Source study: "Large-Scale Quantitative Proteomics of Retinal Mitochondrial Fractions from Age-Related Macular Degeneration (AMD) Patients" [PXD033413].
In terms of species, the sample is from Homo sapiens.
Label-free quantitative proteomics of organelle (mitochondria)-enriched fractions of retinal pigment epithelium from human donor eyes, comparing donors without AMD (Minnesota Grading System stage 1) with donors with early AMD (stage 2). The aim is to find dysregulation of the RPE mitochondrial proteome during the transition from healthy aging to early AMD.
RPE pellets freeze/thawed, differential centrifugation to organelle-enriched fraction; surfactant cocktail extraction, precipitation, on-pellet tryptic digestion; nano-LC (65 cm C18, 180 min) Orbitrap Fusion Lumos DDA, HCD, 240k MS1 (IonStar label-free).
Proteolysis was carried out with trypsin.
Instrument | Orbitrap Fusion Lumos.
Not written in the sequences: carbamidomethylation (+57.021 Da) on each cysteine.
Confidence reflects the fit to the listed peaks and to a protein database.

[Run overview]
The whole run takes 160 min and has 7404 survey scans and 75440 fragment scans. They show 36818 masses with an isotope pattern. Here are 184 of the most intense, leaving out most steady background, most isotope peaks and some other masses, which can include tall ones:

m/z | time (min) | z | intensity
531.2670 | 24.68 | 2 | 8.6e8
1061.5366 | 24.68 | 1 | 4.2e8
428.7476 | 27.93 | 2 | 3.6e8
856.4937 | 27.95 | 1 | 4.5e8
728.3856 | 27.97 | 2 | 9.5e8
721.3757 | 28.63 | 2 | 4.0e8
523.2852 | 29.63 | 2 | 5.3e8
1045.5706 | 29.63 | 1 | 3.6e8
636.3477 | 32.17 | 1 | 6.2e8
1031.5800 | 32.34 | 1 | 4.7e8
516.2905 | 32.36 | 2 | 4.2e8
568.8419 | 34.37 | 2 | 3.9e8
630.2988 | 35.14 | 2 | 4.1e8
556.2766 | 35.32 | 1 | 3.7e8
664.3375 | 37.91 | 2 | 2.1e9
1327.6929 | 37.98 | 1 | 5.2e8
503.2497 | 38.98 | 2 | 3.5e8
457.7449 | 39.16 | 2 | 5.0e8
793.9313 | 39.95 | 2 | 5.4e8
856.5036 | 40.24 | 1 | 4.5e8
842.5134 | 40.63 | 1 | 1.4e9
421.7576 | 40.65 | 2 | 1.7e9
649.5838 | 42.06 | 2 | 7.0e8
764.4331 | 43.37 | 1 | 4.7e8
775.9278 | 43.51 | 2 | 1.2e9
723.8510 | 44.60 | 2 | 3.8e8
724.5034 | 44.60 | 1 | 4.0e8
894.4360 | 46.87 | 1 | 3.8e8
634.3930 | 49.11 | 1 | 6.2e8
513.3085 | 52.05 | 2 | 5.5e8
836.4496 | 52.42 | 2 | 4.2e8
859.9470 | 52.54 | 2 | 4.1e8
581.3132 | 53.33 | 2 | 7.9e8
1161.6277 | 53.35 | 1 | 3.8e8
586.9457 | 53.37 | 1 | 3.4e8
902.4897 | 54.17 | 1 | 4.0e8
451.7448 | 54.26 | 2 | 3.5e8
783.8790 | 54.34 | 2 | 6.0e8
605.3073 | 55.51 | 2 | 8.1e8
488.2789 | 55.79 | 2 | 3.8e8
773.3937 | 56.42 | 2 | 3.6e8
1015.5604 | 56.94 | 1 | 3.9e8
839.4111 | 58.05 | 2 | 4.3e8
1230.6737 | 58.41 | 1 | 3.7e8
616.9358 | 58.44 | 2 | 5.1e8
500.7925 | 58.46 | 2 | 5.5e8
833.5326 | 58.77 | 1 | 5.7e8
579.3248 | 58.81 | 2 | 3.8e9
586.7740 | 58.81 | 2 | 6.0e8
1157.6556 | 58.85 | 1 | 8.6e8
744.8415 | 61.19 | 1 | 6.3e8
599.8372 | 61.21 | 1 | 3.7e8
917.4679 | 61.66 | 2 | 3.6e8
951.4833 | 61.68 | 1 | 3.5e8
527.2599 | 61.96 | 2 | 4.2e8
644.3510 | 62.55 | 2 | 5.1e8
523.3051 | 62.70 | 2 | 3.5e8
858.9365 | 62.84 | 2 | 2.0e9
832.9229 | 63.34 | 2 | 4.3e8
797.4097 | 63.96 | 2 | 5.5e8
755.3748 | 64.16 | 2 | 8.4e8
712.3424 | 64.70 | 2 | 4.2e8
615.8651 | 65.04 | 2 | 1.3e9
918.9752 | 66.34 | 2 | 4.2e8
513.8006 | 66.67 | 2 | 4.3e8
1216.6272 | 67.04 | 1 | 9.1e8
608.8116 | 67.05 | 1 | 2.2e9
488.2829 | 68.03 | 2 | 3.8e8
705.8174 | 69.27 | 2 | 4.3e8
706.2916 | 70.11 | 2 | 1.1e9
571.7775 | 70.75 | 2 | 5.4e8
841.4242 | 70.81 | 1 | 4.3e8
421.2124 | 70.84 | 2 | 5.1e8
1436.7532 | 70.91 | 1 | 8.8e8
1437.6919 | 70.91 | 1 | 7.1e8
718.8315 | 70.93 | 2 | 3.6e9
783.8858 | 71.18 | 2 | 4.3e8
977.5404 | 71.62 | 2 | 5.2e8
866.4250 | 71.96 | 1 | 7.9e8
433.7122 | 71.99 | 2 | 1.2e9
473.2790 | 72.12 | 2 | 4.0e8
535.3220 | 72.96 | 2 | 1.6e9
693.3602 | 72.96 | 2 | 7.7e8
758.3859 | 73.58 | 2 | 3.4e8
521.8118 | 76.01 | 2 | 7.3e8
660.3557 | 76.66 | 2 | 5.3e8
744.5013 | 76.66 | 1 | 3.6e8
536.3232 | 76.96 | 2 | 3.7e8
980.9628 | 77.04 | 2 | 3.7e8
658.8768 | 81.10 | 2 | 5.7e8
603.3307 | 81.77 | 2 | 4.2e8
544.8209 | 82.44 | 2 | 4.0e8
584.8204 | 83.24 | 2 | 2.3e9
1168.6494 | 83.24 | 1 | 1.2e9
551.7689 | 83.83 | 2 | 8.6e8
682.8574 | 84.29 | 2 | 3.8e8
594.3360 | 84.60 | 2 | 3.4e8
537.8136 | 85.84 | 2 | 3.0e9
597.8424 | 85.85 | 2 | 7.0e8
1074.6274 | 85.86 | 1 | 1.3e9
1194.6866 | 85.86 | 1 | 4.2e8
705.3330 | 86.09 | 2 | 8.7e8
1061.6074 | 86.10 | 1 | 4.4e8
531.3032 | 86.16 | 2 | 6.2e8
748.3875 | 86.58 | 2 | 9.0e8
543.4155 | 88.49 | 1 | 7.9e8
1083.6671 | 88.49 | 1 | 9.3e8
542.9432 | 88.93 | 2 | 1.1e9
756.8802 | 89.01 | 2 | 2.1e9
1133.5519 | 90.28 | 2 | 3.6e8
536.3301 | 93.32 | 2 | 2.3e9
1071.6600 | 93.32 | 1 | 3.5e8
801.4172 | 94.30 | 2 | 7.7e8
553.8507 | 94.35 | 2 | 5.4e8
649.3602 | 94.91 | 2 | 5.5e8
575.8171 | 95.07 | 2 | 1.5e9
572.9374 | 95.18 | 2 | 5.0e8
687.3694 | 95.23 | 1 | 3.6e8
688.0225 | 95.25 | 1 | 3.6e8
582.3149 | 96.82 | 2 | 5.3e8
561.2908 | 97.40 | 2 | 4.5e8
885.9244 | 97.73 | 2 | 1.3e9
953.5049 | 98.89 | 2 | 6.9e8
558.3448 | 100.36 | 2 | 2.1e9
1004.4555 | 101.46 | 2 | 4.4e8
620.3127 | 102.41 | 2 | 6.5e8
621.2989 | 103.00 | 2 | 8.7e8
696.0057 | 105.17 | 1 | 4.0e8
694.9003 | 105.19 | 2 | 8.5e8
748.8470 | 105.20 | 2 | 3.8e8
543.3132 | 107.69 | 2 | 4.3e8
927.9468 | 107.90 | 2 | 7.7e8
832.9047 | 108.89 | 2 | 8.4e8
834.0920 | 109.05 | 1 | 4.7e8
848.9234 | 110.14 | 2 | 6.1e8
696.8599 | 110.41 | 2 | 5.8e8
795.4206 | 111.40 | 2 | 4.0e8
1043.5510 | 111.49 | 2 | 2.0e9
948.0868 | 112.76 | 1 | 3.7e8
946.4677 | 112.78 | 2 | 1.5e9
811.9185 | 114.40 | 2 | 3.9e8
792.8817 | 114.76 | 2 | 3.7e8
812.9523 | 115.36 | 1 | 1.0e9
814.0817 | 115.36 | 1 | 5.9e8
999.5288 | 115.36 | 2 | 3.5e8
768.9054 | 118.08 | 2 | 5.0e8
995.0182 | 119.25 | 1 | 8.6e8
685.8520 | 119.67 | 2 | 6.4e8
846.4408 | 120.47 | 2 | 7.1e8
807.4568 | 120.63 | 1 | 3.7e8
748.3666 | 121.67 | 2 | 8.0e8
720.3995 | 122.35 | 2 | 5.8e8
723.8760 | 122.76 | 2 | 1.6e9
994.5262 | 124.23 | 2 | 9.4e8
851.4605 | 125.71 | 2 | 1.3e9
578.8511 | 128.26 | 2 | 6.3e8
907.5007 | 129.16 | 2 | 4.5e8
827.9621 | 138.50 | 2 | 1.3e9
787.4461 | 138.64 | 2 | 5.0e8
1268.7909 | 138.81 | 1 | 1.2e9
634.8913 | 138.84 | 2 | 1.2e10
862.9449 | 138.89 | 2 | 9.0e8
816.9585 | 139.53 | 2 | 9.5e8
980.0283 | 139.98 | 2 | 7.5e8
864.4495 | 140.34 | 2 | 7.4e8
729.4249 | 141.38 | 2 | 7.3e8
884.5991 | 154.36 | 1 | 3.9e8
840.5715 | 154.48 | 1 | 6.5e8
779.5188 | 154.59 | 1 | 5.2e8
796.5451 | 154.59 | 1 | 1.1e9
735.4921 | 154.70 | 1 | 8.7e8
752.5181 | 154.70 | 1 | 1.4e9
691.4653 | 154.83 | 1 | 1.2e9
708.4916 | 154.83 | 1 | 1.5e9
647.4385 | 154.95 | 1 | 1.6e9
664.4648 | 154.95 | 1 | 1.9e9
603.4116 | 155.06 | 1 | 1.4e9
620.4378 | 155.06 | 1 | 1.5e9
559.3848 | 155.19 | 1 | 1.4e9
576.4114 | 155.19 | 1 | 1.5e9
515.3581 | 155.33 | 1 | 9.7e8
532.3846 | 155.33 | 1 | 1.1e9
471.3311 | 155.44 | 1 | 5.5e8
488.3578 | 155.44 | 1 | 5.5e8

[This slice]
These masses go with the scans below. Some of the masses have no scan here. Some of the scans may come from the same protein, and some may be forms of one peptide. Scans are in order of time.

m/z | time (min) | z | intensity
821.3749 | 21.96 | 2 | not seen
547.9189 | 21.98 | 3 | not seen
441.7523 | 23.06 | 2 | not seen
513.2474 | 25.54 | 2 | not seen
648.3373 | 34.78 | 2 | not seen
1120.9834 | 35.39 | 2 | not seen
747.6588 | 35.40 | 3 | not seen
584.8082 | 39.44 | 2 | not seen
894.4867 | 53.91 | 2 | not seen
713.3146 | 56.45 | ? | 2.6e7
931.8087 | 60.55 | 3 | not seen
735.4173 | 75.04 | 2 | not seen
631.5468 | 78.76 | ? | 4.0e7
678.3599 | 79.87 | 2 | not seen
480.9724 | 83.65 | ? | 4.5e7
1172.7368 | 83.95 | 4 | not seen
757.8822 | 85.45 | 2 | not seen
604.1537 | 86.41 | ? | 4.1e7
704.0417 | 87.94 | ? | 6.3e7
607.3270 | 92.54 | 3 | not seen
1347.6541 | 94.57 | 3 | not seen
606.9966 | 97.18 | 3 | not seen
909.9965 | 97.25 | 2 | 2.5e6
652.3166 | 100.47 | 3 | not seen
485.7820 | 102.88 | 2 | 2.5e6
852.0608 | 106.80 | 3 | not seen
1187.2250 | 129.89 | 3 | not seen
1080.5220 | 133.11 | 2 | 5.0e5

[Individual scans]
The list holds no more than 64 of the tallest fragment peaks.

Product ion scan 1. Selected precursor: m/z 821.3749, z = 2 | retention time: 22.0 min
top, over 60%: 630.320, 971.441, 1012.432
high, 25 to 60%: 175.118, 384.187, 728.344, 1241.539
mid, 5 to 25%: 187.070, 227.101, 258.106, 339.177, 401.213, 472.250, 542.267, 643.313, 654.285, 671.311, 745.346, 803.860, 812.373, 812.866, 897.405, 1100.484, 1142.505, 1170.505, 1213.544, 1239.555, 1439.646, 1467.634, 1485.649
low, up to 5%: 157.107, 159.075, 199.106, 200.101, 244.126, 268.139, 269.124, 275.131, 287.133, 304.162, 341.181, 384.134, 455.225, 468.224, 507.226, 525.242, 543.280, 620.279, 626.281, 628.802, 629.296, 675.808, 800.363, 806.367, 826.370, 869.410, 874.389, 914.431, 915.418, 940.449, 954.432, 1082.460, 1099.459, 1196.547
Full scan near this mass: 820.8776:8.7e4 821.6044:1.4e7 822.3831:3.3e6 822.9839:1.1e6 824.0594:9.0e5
Possible identities:
1. GEAQREPEDSAAPER | 99%
Annotated peaks: 157.107 = y1-18; 159.075 = a2; 175.118 = y1; 187.070 = b2; 199.106 = internal EP-28; 200.101 = internal AQ; 227.101 = internal EP; 258.106 = b3; 287.133 = y2-17; 304.162 = y2; 384.187 = y3-17; 401.213 = y3; 455.225 = y4-17; 472.250 = y4; 525.242 = b5-17; 542.267 = b5; 620.279 = y11-17(2+); 628.802 = y11(2+); 630.320 = y6; 643.313 = a6; 654.285 = b6-17; 671.311 = b6; 728.344 = y13(2+); 745.346 = y7; 812.373 = precursor-18(2+); 812.866 = precursor-17(2+); 869.410 = a8; 874.389 = y8; 897.405 = b8; 971.441 = y9; 1012.432 = b9; 1099.459 = b10; 1100.484 = y10; 1142.505 = a11; 1170.505 = b11; 1213.544 = a12; 1239.555 = y11-17; 1241.539 = b12; 1439.646 = a14; 1467.634 = b14

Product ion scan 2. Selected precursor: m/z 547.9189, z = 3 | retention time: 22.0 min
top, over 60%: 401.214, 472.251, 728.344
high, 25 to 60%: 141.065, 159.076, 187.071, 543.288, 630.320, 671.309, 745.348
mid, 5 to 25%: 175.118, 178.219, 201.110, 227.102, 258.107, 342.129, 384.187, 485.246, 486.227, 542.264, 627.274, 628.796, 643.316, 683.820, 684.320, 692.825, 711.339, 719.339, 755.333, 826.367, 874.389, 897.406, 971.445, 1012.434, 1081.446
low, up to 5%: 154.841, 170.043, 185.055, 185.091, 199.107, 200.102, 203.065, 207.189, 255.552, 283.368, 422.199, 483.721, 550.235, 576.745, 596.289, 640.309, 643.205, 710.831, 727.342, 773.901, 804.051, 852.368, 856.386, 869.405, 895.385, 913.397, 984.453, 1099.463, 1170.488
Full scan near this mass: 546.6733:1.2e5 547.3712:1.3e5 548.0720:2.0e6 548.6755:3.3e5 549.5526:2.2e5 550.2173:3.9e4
Same neutral mass as scan 1, at another charge and at about the same time. The peaks in common include that scan's y3, y4, y6, y7, y8, y9, y11(2+) and y13(2+).
Possible identities:
1. GEAQREPEDSAAPER | 99%
Annotated peaks: 159.076 = a2; 175.118 = y1; 185.055 = internal DS-18; 187.071 = b2; 199.107 = internal EP-28; 200.102 = internal AQ; 201.110 = y3(2+); 203.065 = internal DS; 227.102 = internal EP; 258.107 = b3; 342.129 = internal PED; 384.187 = y3-17; 401.214 = y3; 472.251 = y4; 485.246 = internal EAQR; 486.227 = y9(2+); 542.264 = b5; 543.288 = y5; 550.235 = b10(2+); 576.745 = b11-18(2+); 628.796 = y11(2+); 630.320 = y6; 643.316 = a6; 671.309 = b6; 683.820 = y12-18(2+); 684.320 = y12-18(2+) M+1; 692.825 = y12(2+); 719.339 = y13-18(2+); 727.342 = y7-18; 728.344 = y13(2+); 745.348 = y7; 856.386 = y8-18; 869.405 = a8; 874.389 = y8; 897.406 = b8; 971.445 = y9; 1012.434 = b9; 1081.446 = b10-18; 1099.463 = b10

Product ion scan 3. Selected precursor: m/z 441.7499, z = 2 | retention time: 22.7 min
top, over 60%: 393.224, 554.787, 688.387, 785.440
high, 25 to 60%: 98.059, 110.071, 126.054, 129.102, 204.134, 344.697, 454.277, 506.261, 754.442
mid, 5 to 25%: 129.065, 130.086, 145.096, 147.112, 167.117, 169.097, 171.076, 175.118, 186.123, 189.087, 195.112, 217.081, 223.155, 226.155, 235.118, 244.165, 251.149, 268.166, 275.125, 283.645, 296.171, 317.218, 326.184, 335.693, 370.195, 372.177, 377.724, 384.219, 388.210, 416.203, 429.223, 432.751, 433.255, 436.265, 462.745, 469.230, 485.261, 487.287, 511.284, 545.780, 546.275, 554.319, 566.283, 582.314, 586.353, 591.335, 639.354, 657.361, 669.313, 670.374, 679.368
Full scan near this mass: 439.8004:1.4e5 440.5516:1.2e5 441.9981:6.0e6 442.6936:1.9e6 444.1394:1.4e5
Possible identities:
1. PPPHHIGK | 99%
Annotated peaks: 110.071 = immonium H; 129.102 = y1-18; 130.086 = y1-17; 147.112 = y1; 167.117 = a2; 186.123 = y2-18; 195.112 = b2; 204.134 = y2; 223.155 = internal HI-28; 235.118 = internal PH; 251.149 = internal HI; 275.125 = internal HH; 283.645 = b5(2+); 296.171 = y5(2+); 317.218 = y3; 344.697 = y6(2+); 372.177 = internal PHH; 388.210 = internal HHI; 393.224 = y7(2+); 429.223 = b4; 436.265 = y4-18; 454.277 = y4; 469.230 = internal PPHH; 485.261 = internal PHHI; 566.283 = b5; 582.314 = internal PPHHI; 591.335 = y5; 679.368 = b6; 688.387 = y6; 785.440 = y7

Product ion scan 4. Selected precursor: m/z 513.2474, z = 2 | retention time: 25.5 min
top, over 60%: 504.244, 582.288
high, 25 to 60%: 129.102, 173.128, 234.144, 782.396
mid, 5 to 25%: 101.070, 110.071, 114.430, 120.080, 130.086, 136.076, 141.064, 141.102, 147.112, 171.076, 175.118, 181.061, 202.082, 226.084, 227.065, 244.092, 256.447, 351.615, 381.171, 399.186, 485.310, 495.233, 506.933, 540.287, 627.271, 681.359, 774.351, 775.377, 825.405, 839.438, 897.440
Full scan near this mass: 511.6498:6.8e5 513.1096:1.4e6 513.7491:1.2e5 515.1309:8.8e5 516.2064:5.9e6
Possible identities:
1. QDTVSNFSK | 99%
Annotated peaks: 101.070 = a1; 120.080 = immonium F; 129.102 = y1-18; 130.086 = y1-17; 147.112 = y1; 202.082 = internal SN; 226.084 = b2-18; 227.065 = b2-17; 234.144 = y2; 244.092 = b2; 504.244 = precursor-18(2+); 582.288 = y5; 627.271 = b6-18; 681.359 = y6; 774.351 = b7-18; 782.396 = y7; 897.440 = y8

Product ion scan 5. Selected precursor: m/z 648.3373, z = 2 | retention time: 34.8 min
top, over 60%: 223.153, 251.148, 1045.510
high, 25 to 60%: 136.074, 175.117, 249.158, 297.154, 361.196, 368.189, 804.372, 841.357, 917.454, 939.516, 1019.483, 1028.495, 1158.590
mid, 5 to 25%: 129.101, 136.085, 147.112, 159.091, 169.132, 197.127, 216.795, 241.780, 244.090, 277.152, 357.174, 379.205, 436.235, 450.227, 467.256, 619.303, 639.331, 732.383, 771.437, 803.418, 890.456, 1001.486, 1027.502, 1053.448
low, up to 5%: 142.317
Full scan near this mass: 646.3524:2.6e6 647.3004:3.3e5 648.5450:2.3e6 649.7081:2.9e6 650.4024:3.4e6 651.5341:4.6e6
Possible identities:
1. HLQISQEIGDR | 99%
Annotated peaks: 175.117 = y1; 223.153 = a2; 251.148 = b2; 361.196 = b3-18; 379.205 = b3; 450.227 = y8-18(2+); 639.331 = precursor-18(2+); 804.372 = y7; 917.454 = y8; 1027.502 = y9-18; 1028.495 = y9-17; 1045.510 = y9; 1158.590 = y10

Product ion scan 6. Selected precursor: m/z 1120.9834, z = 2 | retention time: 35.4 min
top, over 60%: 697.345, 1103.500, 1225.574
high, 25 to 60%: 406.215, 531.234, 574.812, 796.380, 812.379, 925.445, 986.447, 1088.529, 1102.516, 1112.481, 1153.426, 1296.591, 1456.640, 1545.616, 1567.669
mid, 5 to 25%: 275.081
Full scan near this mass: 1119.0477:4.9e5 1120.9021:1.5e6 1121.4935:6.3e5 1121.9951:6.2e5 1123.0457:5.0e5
Possible identities:
1. GPDNCIQCAHYIDGPHCVK | 99%
Annotated peaks: 275.081 = internal NC; 406.215 = y3; 697.345 = y6; 812.379 = y7; 925.445 = y8; 986.447 = y16(2+); 1088.529 = y9; 1112.481 = precursor-17(2+); 1225.574 = y10; 1296.591 = y11; 1456.640 = y12; 1567.669 = y13-17

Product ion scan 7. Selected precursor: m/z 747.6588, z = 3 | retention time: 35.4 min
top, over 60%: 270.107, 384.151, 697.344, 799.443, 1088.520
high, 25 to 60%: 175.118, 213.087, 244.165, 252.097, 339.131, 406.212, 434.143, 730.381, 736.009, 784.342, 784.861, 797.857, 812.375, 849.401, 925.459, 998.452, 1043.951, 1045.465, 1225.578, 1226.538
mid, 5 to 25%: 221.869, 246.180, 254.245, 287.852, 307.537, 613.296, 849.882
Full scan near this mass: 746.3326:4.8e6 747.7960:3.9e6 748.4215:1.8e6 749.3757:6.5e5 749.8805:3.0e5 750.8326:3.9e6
The same neutral mass as scan 6, at another charge and at about the same time. The peaks in common include that scan's y3, y6, y7, y8, y9 and y10.
Possible identities:
1. GPDNCIQCAHYIDGPHCVK | 99%
Annotated peaks: 213.087 = internal PD; 246.180 = y2; 252.097 = b3-18; 270.107 = b3; 384.151 = b4; 406.212 = y3; 613.296 = y10(2+); 697.344 = y6; 784.342 = y13-17(2+); 812.375 = y7; 849.401 = y14(2+); 925.459 = y8; 1043.951 = y17(2+); 1088.520 = y9; 1225.578 = y10

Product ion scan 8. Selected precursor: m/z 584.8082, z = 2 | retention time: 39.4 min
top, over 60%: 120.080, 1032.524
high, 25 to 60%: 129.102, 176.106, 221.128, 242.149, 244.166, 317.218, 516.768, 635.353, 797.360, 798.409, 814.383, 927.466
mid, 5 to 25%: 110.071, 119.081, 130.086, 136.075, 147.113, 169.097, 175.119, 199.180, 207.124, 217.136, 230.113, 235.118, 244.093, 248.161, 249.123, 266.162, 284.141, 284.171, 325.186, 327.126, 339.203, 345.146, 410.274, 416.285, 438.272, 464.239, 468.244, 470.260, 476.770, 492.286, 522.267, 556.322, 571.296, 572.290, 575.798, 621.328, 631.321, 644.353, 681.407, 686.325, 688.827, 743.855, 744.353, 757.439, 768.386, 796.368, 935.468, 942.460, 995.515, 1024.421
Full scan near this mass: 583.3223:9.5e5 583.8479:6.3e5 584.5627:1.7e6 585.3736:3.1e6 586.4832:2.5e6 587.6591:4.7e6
Possible identities:
1. AGIIQDTWHK | 99%
Annotated peaks: 110.071 = immonium H; 129.102 = y1-18; 130.086 = y1-17; 147.113 = y1; 242.149 = b3; 266.162 = y2-18; 284.171 = y2; 464.239 = y7(2+); 470.260 = internal IIQD; 571.296 = y4; 575.798 = precursor-18(2+); 686.325 = y5; 796.368 = y6-18; 797.360 = y6-17; 814.383 = y6; 927.466 = y7

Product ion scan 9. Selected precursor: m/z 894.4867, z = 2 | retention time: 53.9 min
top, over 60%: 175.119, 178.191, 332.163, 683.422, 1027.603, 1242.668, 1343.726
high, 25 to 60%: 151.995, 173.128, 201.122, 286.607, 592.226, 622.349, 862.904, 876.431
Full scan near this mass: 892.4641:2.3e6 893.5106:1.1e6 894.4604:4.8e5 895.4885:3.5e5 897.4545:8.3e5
Possible identities:
1. SIMLTSQDKTPAVIQR | 90%
Annotated peaks: 173.128 = a2; 175.119 = y1; 201.122 = b2; 332.163 = b3; 683.422 = y6; 1027.603 = y9; 1242.668 = y11; 1343.726 = y12

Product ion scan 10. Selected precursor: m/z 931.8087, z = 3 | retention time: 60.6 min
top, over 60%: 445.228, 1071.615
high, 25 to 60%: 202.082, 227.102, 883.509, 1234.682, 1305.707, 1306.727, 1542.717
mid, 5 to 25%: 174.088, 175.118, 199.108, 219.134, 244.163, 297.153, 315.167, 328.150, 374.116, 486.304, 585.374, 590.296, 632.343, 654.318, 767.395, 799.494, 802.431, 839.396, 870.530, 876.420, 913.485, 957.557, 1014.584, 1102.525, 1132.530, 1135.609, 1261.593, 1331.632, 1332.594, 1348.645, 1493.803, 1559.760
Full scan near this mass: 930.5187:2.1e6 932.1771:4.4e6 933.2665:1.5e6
Possible identities:
1. NSLEEFRPEASAR[Deamidated]AYGGSATIVNKPK | 98%
Annotated peaks: 174.088 = a2; 199.108 = internal PE-28; 202.082 = b2; 227.102 = internal PE; 244.163 = y2; 297.153 = b3-18; 315.167 = b3; 486.304 = y4; 585.374 = y5; 799.494 = y7; 802.431 = y16-17(2+); 870.530 = y8; 876.420 = b7; 957.557 = y9; 1014.584 = y10; 1071.615 = y11; 1102.525 = b9; 1234.682 = y12; 1305.707 = y13; 1331.632 = b12; 1542.717 = b14-17; 1559.760 = b14

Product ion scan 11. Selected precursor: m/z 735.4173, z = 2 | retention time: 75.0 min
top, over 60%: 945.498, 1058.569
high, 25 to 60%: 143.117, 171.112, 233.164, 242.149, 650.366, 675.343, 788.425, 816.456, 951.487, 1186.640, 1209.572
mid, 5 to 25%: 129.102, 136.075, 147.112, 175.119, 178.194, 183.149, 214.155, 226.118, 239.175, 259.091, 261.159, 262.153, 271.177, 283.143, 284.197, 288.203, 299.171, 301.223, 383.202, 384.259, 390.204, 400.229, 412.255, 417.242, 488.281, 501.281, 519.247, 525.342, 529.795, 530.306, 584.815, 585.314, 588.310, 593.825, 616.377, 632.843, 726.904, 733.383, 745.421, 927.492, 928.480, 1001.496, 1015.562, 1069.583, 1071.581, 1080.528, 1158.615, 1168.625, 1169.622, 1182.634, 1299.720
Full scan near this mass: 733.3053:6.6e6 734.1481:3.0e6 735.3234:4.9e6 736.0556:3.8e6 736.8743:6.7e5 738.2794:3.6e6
Possible identities:
1. AVLQIEAEKAELR | 99%
Annotated peaks: 143.117 = a2; 171.112 = b2; 175.119 = y1; 214.155 = internal LQ-28; 242.149 = internal LQ; 271.177 = y2-17; 284.197 = b3; 288.203 = y2; 384.259 = a4; 412.255 = b4; 417.242 = y3; 488.281 = y4; 525.342 = b5; 529.795 = y9(2+); 584.815 = y10-18(2+); 585.314 = y10-17(2+); 593.825 = y10(2+); 616.377 = y5; 650.366 = y11(2+); 726.904 = precursor-17(2+); 745.421 = y6; 816.456 = y7; 927.492 = y8-18; 928.480 = y8-17; 945.498 = y8; 1168.625 = y10-18; 1169.622 = y10-17; 1182.634 = b11; 1186.640 = y10; 1299.720 = y11

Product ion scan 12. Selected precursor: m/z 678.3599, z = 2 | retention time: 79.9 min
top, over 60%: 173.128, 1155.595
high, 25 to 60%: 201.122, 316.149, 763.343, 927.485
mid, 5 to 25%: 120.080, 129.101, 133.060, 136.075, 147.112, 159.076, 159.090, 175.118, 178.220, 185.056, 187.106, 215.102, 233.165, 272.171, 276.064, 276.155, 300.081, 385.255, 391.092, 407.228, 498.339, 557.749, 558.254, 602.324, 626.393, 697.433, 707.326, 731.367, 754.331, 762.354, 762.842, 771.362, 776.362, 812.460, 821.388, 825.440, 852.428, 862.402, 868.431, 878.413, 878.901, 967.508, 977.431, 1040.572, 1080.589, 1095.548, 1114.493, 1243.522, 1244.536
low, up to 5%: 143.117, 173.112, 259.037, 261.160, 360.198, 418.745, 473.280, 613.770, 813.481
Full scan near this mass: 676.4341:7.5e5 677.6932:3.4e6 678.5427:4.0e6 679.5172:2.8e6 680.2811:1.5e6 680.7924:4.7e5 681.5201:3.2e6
Possible identities:
1. TVDIDDAQILPR | 99%
Annotated peaks: 173.128 = a2; 175.118 = y1; 187.106 = internal VD-28; 201.122 = b2; 215.102 = internal VD; 272.171 = y2; 316.149 = b3; 385.255 = y3; 498.339 = y4; 626.393 = y5; 697.433 = y6; 812.460 = y7; 927.485 = y8; 1040.572 = y9; 1155.595 = y10

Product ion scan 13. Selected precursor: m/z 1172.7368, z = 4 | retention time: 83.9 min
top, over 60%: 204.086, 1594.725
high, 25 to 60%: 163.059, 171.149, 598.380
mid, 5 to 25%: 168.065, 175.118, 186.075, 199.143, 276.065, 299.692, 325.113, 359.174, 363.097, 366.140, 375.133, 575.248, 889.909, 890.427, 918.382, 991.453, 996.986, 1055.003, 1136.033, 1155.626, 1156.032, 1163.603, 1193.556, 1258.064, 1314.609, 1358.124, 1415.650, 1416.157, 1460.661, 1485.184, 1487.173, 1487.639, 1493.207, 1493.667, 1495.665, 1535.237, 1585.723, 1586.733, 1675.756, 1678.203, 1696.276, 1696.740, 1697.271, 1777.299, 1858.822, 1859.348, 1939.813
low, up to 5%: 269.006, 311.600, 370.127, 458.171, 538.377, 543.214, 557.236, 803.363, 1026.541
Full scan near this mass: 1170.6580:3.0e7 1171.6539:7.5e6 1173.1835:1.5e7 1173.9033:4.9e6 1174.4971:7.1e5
Possible identities:
1. VVCDSLEDYDTLGTLCN[Glycan:HexNAc2Hex8]STEDGPIRR | 90%
Annotated peaks: 168.065 = HexNAc-2H2O; 171.149 = a2; 175.118 = y1; 186.075 = HexNAc-H2O; 199.143 = b2; 204.086 = HexNAc; 276.065 = internal CD; 299.692 = y5(2+); 359.174 = b3; 363.097 = internal CDS; 366.140 = HexHexNAc; 375.133 = internal VCD; 543.214 = b5-18; 598.380 = y5; 803.363 = b7; 918.382 = b8; 1493.207 = Y0(2+); 1594.725 = Y1(2+); 1696.276 = Y2(2+); 1777.299 = Y3(2+)

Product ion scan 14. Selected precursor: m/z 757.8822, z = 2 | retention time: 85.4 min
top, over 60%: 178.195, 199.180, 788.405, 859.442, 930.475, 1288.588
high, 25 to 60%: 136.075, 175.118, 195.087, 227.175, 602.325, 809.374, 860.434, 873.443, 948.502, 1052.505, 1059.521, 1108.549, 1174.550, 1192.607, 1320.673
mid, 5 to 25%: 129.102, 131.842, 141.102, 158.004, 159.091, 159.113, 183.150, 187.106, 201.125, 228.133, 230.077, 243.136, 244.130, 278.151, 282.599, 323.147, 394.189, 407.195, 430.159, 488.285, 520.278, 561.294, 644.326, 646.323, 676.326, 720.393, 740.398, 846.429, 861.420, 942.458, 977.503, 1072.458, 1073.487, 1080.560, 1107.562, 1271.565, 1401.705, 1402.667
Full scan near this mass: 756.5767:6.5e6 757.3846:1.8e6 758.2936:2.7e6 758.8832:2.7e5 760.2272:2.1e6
Possible identities:
1. ILNDEAAWNELAR | 99%
Annotated peaks: 159.091 = immonium W; 175.118 = y1; 199.180 = a2; 227.175 = b2; 230.077 = internal ND; 430.159 = internal NDEA; 488.285 = y4; 602.325 = y5; 788.405 = y6; 859.442 = y7; 930.475 = y8; 1059.521 = y9; 1174.550 = y10; 1271.565 = y11-17; 1288.588 = y11
Another precursor seems to contribute: LGGPNQDLTVLEMK, 2+, precursor 757.90. Ions: 228.133 = b3; 278.151 = y2; 407.195 = y3; 520.278 = y4; 720.393 = y6; 948.502 = y8; 1401.705 = y13

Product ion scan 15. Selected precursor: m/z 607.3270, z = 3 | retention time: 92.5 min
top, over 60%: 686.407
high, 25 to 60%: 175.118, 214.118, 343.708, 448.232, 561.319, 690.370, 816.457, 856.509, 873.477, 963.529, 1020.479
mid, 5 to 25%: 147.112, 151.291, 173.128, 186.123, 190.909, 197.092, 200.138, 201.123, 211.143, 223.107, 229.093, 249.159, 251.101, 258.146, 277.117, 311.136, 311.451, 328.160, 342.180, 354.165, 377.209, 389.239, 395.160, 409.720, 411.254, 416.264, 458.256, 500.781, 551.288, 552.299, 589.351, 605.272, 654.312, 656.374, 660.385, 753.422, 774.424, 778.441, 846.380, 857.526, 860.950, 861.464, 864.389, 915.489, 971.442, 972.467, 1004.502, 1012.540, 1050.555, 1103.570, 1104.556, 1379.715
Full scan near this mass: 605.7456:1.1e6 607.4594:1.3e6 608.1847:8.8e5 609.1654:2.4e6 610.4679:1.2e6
Possible identities:
1. VNNIYLSTHGFLSNLK | 99%
Annotated peaks: 147.112 = y1; 186.123 = a2; 197.092 = b2-17; 214.118 = b2; 311.136 = b3-17; 328.160 = b3; 458.256 = y8(2+); 552.299 = y10(2+); 690.370 = y12(2+); 778.441 = y7; 860.950 = y15(2+); 915.489 = y8; 1103.570 = y10; 1379.715 = y12

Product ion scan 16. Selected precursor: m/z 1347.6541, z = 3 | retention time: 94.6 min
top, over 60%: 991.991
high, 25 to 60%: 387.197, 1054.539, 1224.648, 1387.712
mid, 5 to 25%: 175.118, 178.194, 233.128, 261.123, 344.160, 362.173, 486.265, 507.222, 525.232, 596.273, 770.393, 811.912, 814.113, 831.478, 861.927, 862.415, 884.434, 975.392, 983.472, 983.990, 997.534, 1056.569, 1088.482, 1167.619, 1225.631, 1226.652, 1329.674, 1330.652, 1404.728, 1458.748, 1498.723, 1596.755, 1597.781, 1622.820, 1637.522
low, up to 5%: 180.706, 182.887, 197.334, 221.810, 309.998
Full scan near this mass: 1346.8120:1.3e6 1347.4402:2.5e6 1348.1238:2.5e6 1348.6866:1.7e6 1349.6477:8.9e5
Possible identities: unknown

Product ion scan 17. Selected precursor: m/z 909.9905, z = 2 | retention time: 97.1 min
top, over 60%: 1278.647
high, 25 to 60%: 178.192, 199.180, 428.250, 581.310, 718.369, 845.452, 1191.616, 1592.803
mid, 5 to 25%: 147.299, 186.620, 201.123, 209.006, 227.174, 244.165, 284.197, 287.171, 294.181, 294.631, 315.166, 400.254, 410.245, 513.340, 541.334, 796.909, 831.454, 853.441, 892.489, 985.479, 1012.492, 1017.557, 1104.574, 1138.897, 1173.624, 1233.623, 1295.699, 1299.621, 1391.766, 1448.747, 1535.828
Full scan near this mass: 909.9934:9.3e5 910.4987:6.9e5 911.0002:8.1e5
Possible identities:
1. ILGSGISSSSVLHGMVFK | 99%
Annotated peaks: 199.180 = a2; 201.123 = internal IS; 227.174 = b2; 284.197 = b3; 294.181 = y2; 315.166 = internal LGSG; 400.254 = a5; 410.245 = b5-18; 428.250 = b5; 513.340 = a6; 541.334 = b6; 581.310 = y5; 718.369 = y6; 796.909 = y16(2+); 831.454 = y7; 853.441 = y17(2+); 1017.557 = y9; 1104.574 = y10; 1173.624 = y11-18; 1191.616 = y11; 1278.647 = y12; 1295.699 = b14; 1448.747 = y14; 1592.803 = y16

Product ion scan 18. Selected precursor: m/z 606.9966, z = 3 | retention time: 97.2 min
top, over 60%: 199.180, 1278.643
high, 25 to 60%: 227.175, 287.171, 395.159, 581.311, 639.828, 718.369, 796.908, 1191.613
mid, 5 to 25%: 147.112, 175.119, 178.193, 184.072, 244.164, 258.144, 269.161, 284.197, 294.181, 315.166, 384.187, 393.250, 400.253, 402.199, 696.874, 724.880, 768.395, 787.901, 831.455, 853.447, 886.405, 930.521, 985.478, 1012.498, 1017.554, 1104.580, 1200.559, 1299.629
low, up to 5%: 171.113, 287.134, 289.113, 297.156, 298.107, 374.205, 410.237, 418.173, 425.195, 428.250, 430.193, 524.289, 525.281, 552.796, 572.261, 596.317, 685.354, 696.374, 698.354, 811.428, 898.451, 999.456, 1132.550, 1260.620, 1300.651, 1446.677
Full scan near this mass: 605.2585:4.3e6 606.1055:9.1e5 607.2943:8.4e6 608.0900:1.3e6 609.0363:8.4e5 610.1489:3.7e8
Same neutral mass as scan 17, at another charge and at about the same time. Recurring here: that scan's y6, y7, y9, y10, y11, y12, y16(2+) and y17(2+).
Possible identities:
1. ILGSGISSSSVLHGMVFK | 99%
Annotated peaks: 147.112 = y1; 171.113 = internal LG; 199.180 = a2; 227.175 = b2; 258.144 = internal LGS; 284.197 = b3; 294.181 = y2; 315.166 = internal LGSG; 393.250 = y3; 400.253 = a5; 410.237 = b5-18; 425.195 = internal HGMV; 428.250 = b5; 524.289 = y4; 552.796 = y10(2+); 581.311 = y5; 596.317 = y11(2+); 639.828 = y12(2+); 696.374 = y13(2+); 696.874 = y13(2+) M+1; 718.369 = y6; 724.880 = y14(2+); 768.395 = y15(2+); 787.901 = y16-18(2+); 796.908 = y16(2+); 831.455 = y7; 853.447 = y17(2+); 930.521 = y8; 1017.554 = y9; 1104.580 = y10; 1191.613 = y11; 1278.643 = y12

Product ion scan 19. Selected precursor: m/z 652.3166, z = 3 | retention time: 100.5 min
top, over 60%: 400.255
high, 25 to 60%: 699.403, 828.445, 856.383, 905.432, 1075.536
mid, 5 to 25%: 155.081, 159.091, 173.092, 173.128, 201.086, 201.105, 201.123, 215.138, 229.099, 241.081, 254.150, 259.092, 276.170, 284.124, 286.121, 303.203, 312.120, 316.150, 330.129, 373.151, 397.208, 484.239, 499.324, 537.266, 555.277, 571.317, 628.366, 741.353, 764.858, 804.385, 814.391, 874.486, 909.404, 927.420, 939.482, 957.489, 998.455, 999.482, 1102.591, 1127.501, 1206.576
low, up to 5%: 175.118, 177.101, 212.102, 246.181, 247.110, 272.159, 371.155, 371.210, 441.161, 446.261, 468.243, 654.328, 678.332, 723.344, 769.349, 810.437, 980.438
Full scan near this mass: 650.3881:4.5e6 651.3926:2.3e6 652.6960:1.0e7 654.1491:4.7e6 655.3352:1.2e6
Possible identities:
1. SPGELAWDAAEEAEVPGVK | 99%
Annotated peaks: 155.081 = internal PG; 159.091 = immonium W; 173.092 = internal AE-28; 201.086 = internal AE; 241.081 = internal EE-18; 246.181 = y2; 254.150 = internal VPG; 259.092 = internal EE; 284.124 = internal PGE; 303.203 = y3; 312.120 = internal AEE-18; 330.129 = internal AEE; 371.155 = b4; 371.210 = internal LAW; 373.151 = internal AWD; 397.208 = internal PGEL; 400.255 = y4; 468.243 = internal PGELA; 484.239 = b5; 499.324 = y5; 537.266 = b6-18; 555.277 = b6; 628.366 = y6; 654.328 = internal PGELAW; 699.403 = y7; 723.344 = b7-18; 741.353 = b7; 810.437 = y8-18; 828.445 = y8; 856.383 = b8; 909.404 = b9-18; 927.420 = b9; 939.482 = y9-18; 957.489 = y9; 980.438 = b10-18; 998.455 = b10; 1127.501 = b11

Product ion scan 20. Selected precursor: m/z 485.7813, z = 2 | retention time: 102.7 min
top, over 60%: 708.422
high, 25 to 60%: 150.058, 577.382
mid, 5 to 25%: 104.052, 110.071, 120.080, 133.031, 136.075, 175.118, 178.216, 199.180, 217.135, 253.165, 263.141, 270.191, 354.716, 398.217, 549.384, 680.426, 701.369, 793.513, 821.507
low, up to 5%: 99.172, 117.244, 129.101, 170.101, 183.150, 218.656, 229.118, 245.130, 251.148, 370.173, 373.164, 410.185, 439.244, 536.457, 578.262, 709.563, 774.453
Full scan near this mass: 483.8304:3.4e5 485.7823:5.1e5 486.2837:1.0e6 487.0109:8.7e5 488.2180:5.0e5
Possible identities:
1. LRPPIMIM | 95%
Annotated peaks: 104.052 = immonium M; 150.058 = y1; 245.130 = y2-18; 253.165 = b2-17; 263.141 = y2; 270.191 = b2; 354.716 = b6(2+); 549.384 = a5; 577.382 = b5; 680.426 = a6; 701.369 = y6; 708.422 = b6; 793.513 = a7; 821.507 = b7

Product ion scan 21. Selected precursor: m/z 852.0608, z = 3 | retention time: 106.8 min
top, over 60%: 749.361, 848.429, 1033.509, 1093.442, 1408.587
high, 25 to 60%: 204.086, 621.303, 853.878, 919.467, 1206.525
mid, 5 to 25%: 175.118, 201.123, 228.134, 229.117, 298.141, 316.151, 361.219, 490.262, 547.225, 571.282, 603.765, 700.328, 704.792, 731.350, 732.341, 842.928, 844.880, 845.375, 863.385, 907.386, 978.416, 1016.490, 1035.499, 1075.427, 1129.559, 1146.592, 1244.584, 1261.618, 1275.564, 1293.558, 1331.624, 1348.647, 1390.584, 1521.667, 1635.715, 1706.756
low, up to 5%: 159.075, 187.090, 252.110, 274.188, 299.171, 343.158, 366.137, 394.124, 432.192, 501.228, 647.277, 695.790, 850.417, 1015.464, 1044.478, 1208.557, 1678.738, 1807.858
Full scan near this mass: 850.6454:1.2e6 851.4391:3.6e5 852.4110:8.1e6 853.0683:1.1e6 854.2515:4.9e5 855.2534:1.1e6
Possible identities:
1. DALRDEYDDLSDLNAVQMESVR | 99%
Annotated peaks: 159.075 = a2; 175.118 = y1; 201.123 = internal LS; 228.134 = internal LN; 229.117 = internal DL; 274.188 = y2; 298.141 = internal DLS-18; 299.171 = internal LNA; 316.151 = internal DLS; 343.158 = internal DLN; 361.219 = y3; 394.124 = internal YDD; 490.262 = y4; 547.225 = b9(2+); 571.282 = b5; 603.765 = b10(2+); 621.303 = y5; 647.277 = b11(2+); 695.790 = b12-18(2+); 700.328 = b6; 704.792 = b12(2+); 731.350 = y6-18; 732.341 = y6-17; 749.361 = y6; 844.880 = b15-18(2+); 845.375 = b7-18; 848.429 = y7; 853.878 = b15(2+); 863.385 = b7; 919.467 = y8; 978.416 = b8; 1016.490 = y9-17; 1033.509 = y9; 1075.427 = b9-18; 1093.442 = b9; 1129.559 = y10-17; 1146.592 = y10; 1206.525 = b10; 1244.584 = y11-17; 1261.618 = y11; 1293.558 = b11; 1331.624 = y12-17; 1348.647 = y12; 1390.584 = b12-18; 1408.587 = b12; 1521.667 = b13; 1635.715 = b14; 1706.756 = b15

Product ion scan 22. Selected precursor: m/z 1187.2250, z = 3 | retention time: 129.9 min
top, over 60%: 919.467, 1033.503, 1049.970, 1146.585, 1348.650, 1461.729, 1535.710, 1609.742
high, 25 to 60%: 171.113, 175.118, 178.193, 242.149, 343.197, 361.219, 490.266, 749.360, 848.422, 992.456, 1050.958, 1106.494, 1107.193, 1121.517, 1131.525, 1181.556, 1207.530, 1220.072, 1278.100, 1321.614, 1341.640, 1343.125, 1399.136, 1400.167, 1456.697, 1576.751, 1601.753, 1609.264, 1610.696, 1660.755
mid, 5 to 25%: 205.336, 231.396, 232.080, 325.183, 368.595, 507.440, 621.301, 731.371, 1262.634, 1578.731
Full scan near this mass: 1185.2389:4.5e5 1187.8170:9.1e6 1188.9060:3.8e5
Relative to scan 21, this peptide measures about 1005.49 Da heavier. Recurring here: scan 21's y3, y5, y6, y7, y8, y9, y10 and y12. Shifted by that mass, divided by the ion's charge: scan 21's b5 to 1576.751 (b14 here), b9(2+) to 1049.970 (b18(2+) here), b10(2+) to 1106.494 (b19(2+) here), b12(2+) to 1207.530 (b21(2+) here).
Possible identities:
1. GLATFCLDKDALRDEYDDLSDLNAVQMESVR | 99%
Annotated peaks: 171.113 = b2; 175.118 = y1; 242.149 = b3; 325.183 = b4-18; 343.197 = b4; 361.219 = y3; 490.266 = b5; 621.301 = y5; 731.371 = b13(2+); 749.360 = y6; 848.422 = y7; 919.467 = y8; 992.456 = b17(2+); 1033.503 = y9; 1049.970 = b18(2+); 1106.494 = b19(2+); 1121.517 = b10; 1146.585 = y10; 1181.556 = precursor-17(3+); 1207.530 = b21(2+); 1220.072 = y21(2+); 1341.640 = y23(2+); 1348.650 = y12; 1399.136 = y24(2+); 1461.729 = b13; 1535.710 = b27(2+); 1576.751 = b14; 1609.264 = y27(2+)

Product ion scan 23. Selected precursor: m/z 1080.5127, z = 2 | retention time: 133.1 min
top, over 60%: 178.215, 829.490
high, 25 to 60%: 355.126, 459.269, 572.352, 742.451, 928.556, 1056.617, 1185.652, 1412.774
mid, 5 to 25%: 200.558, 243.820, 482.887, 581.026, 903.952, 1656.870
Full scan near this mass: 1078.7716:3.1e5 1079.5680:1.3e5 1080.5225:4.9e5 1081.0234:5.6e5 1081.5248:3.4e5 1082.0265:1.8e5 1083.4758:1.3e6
Possible identities:
1. ENEMDENLEQVSGIIGNLR | 99%
Annotated peaks: 355.126 = b3-18; 459.269 = y4; 572.352 = y5; 742.451 = y7; 829.490 = y8; 928.556 = y9; 1056.617 = y10; 1185.652 = y11; 1412.774 = y13; 1656.870 = y15

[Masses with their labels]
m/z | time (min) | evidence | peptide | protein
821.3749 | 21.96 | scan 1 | GEAQREPEDSAAPER | CLIC6
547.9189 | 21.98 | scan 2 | GEAQREPEDSAAPER | CLIC6
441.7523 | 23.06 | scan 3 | PPPHHIGK | NDUFS5
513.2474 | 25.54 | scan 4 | QDTVSNFSK | CRAT
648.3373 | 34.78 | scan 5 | HLQISQEIGDR | GPSM1
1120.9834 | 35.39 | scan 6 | GPDNCIQCAHYIDGPHCVK | EGFR
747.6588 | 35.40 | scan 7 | GPDNCIQCAHYIDGPHCVK | EGFR
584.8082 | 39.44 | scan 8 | AGIIQDTWHK | RRBP1
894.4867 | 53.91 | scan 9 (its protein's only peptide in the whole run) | SIMLTSQDKTPAVIQR | RGL1 (rests on one peptide)
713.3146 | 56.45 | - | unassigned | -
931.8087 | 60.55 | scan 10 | NSLEEFRPEASAR[Deamidated]AYGGSATIVNKPK | TMCC3
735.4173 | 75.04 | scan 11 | AVLQIEAEKAELR | NDUFB5
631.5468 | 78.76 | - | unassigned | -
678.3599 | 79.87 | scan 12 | TVDIDDAQILPR | RALGAPA1
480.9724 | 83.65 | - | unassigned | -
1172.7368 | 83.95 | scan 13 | VVCDSLEDYDTLGTLCN[Glycan:HexNAc2Hex8]STEDGPIRR | TYRP1
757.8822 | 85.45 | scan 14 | ILNDEAAWNELAR | WDR19
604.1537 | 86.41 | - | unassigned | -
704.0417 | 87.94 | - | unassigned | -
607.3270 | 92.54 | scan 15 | VNNIYLSTHGFLSNLK | WDR19
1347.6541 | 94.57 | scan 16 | unassigned | -
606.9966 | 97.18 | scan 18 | ILGSGISSSSVLHGMVFK | CCT8
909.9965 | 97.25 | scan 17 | ILGSGISSSSVLHGMVFK | CCT8
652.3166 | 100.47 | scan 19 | SPGELAWDAAEEAEVPGVK | CLIC6
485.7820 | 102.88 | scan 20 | LRPPIMIM | CYP51A1
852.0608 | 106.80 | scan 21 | DALRDEYDDLSDLNAVQMESVR | PGRMC2
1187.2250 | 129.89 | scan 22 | GLATFCLDKDALRDEYDDLSDLNAVQMESVR | PGRMC2
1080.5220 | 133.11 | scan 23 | ENEMDENLEQVSGIIGNLR | SNAP25

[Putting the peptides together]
- Scans 1, 2 and 19: 2 peptides of Chloride intracellular channel protein 6 (CLIC6, Q96NY7). These scans cover residues 123-137 and 322-340 of its 704 residues.
- Scans 14 and 15: 2 peptides of WD repeat-containing protein 19 (WDR19, Q8NEZ3). These scans cover residues 627-642 and 671-683 of its 1342 residues.
- Scans 21 and 22: 2 peptides of Membrane-associated progesterone receptor component 2 (PGRMC2, O15173). These scans cover residues 154-184 of its 223 residues.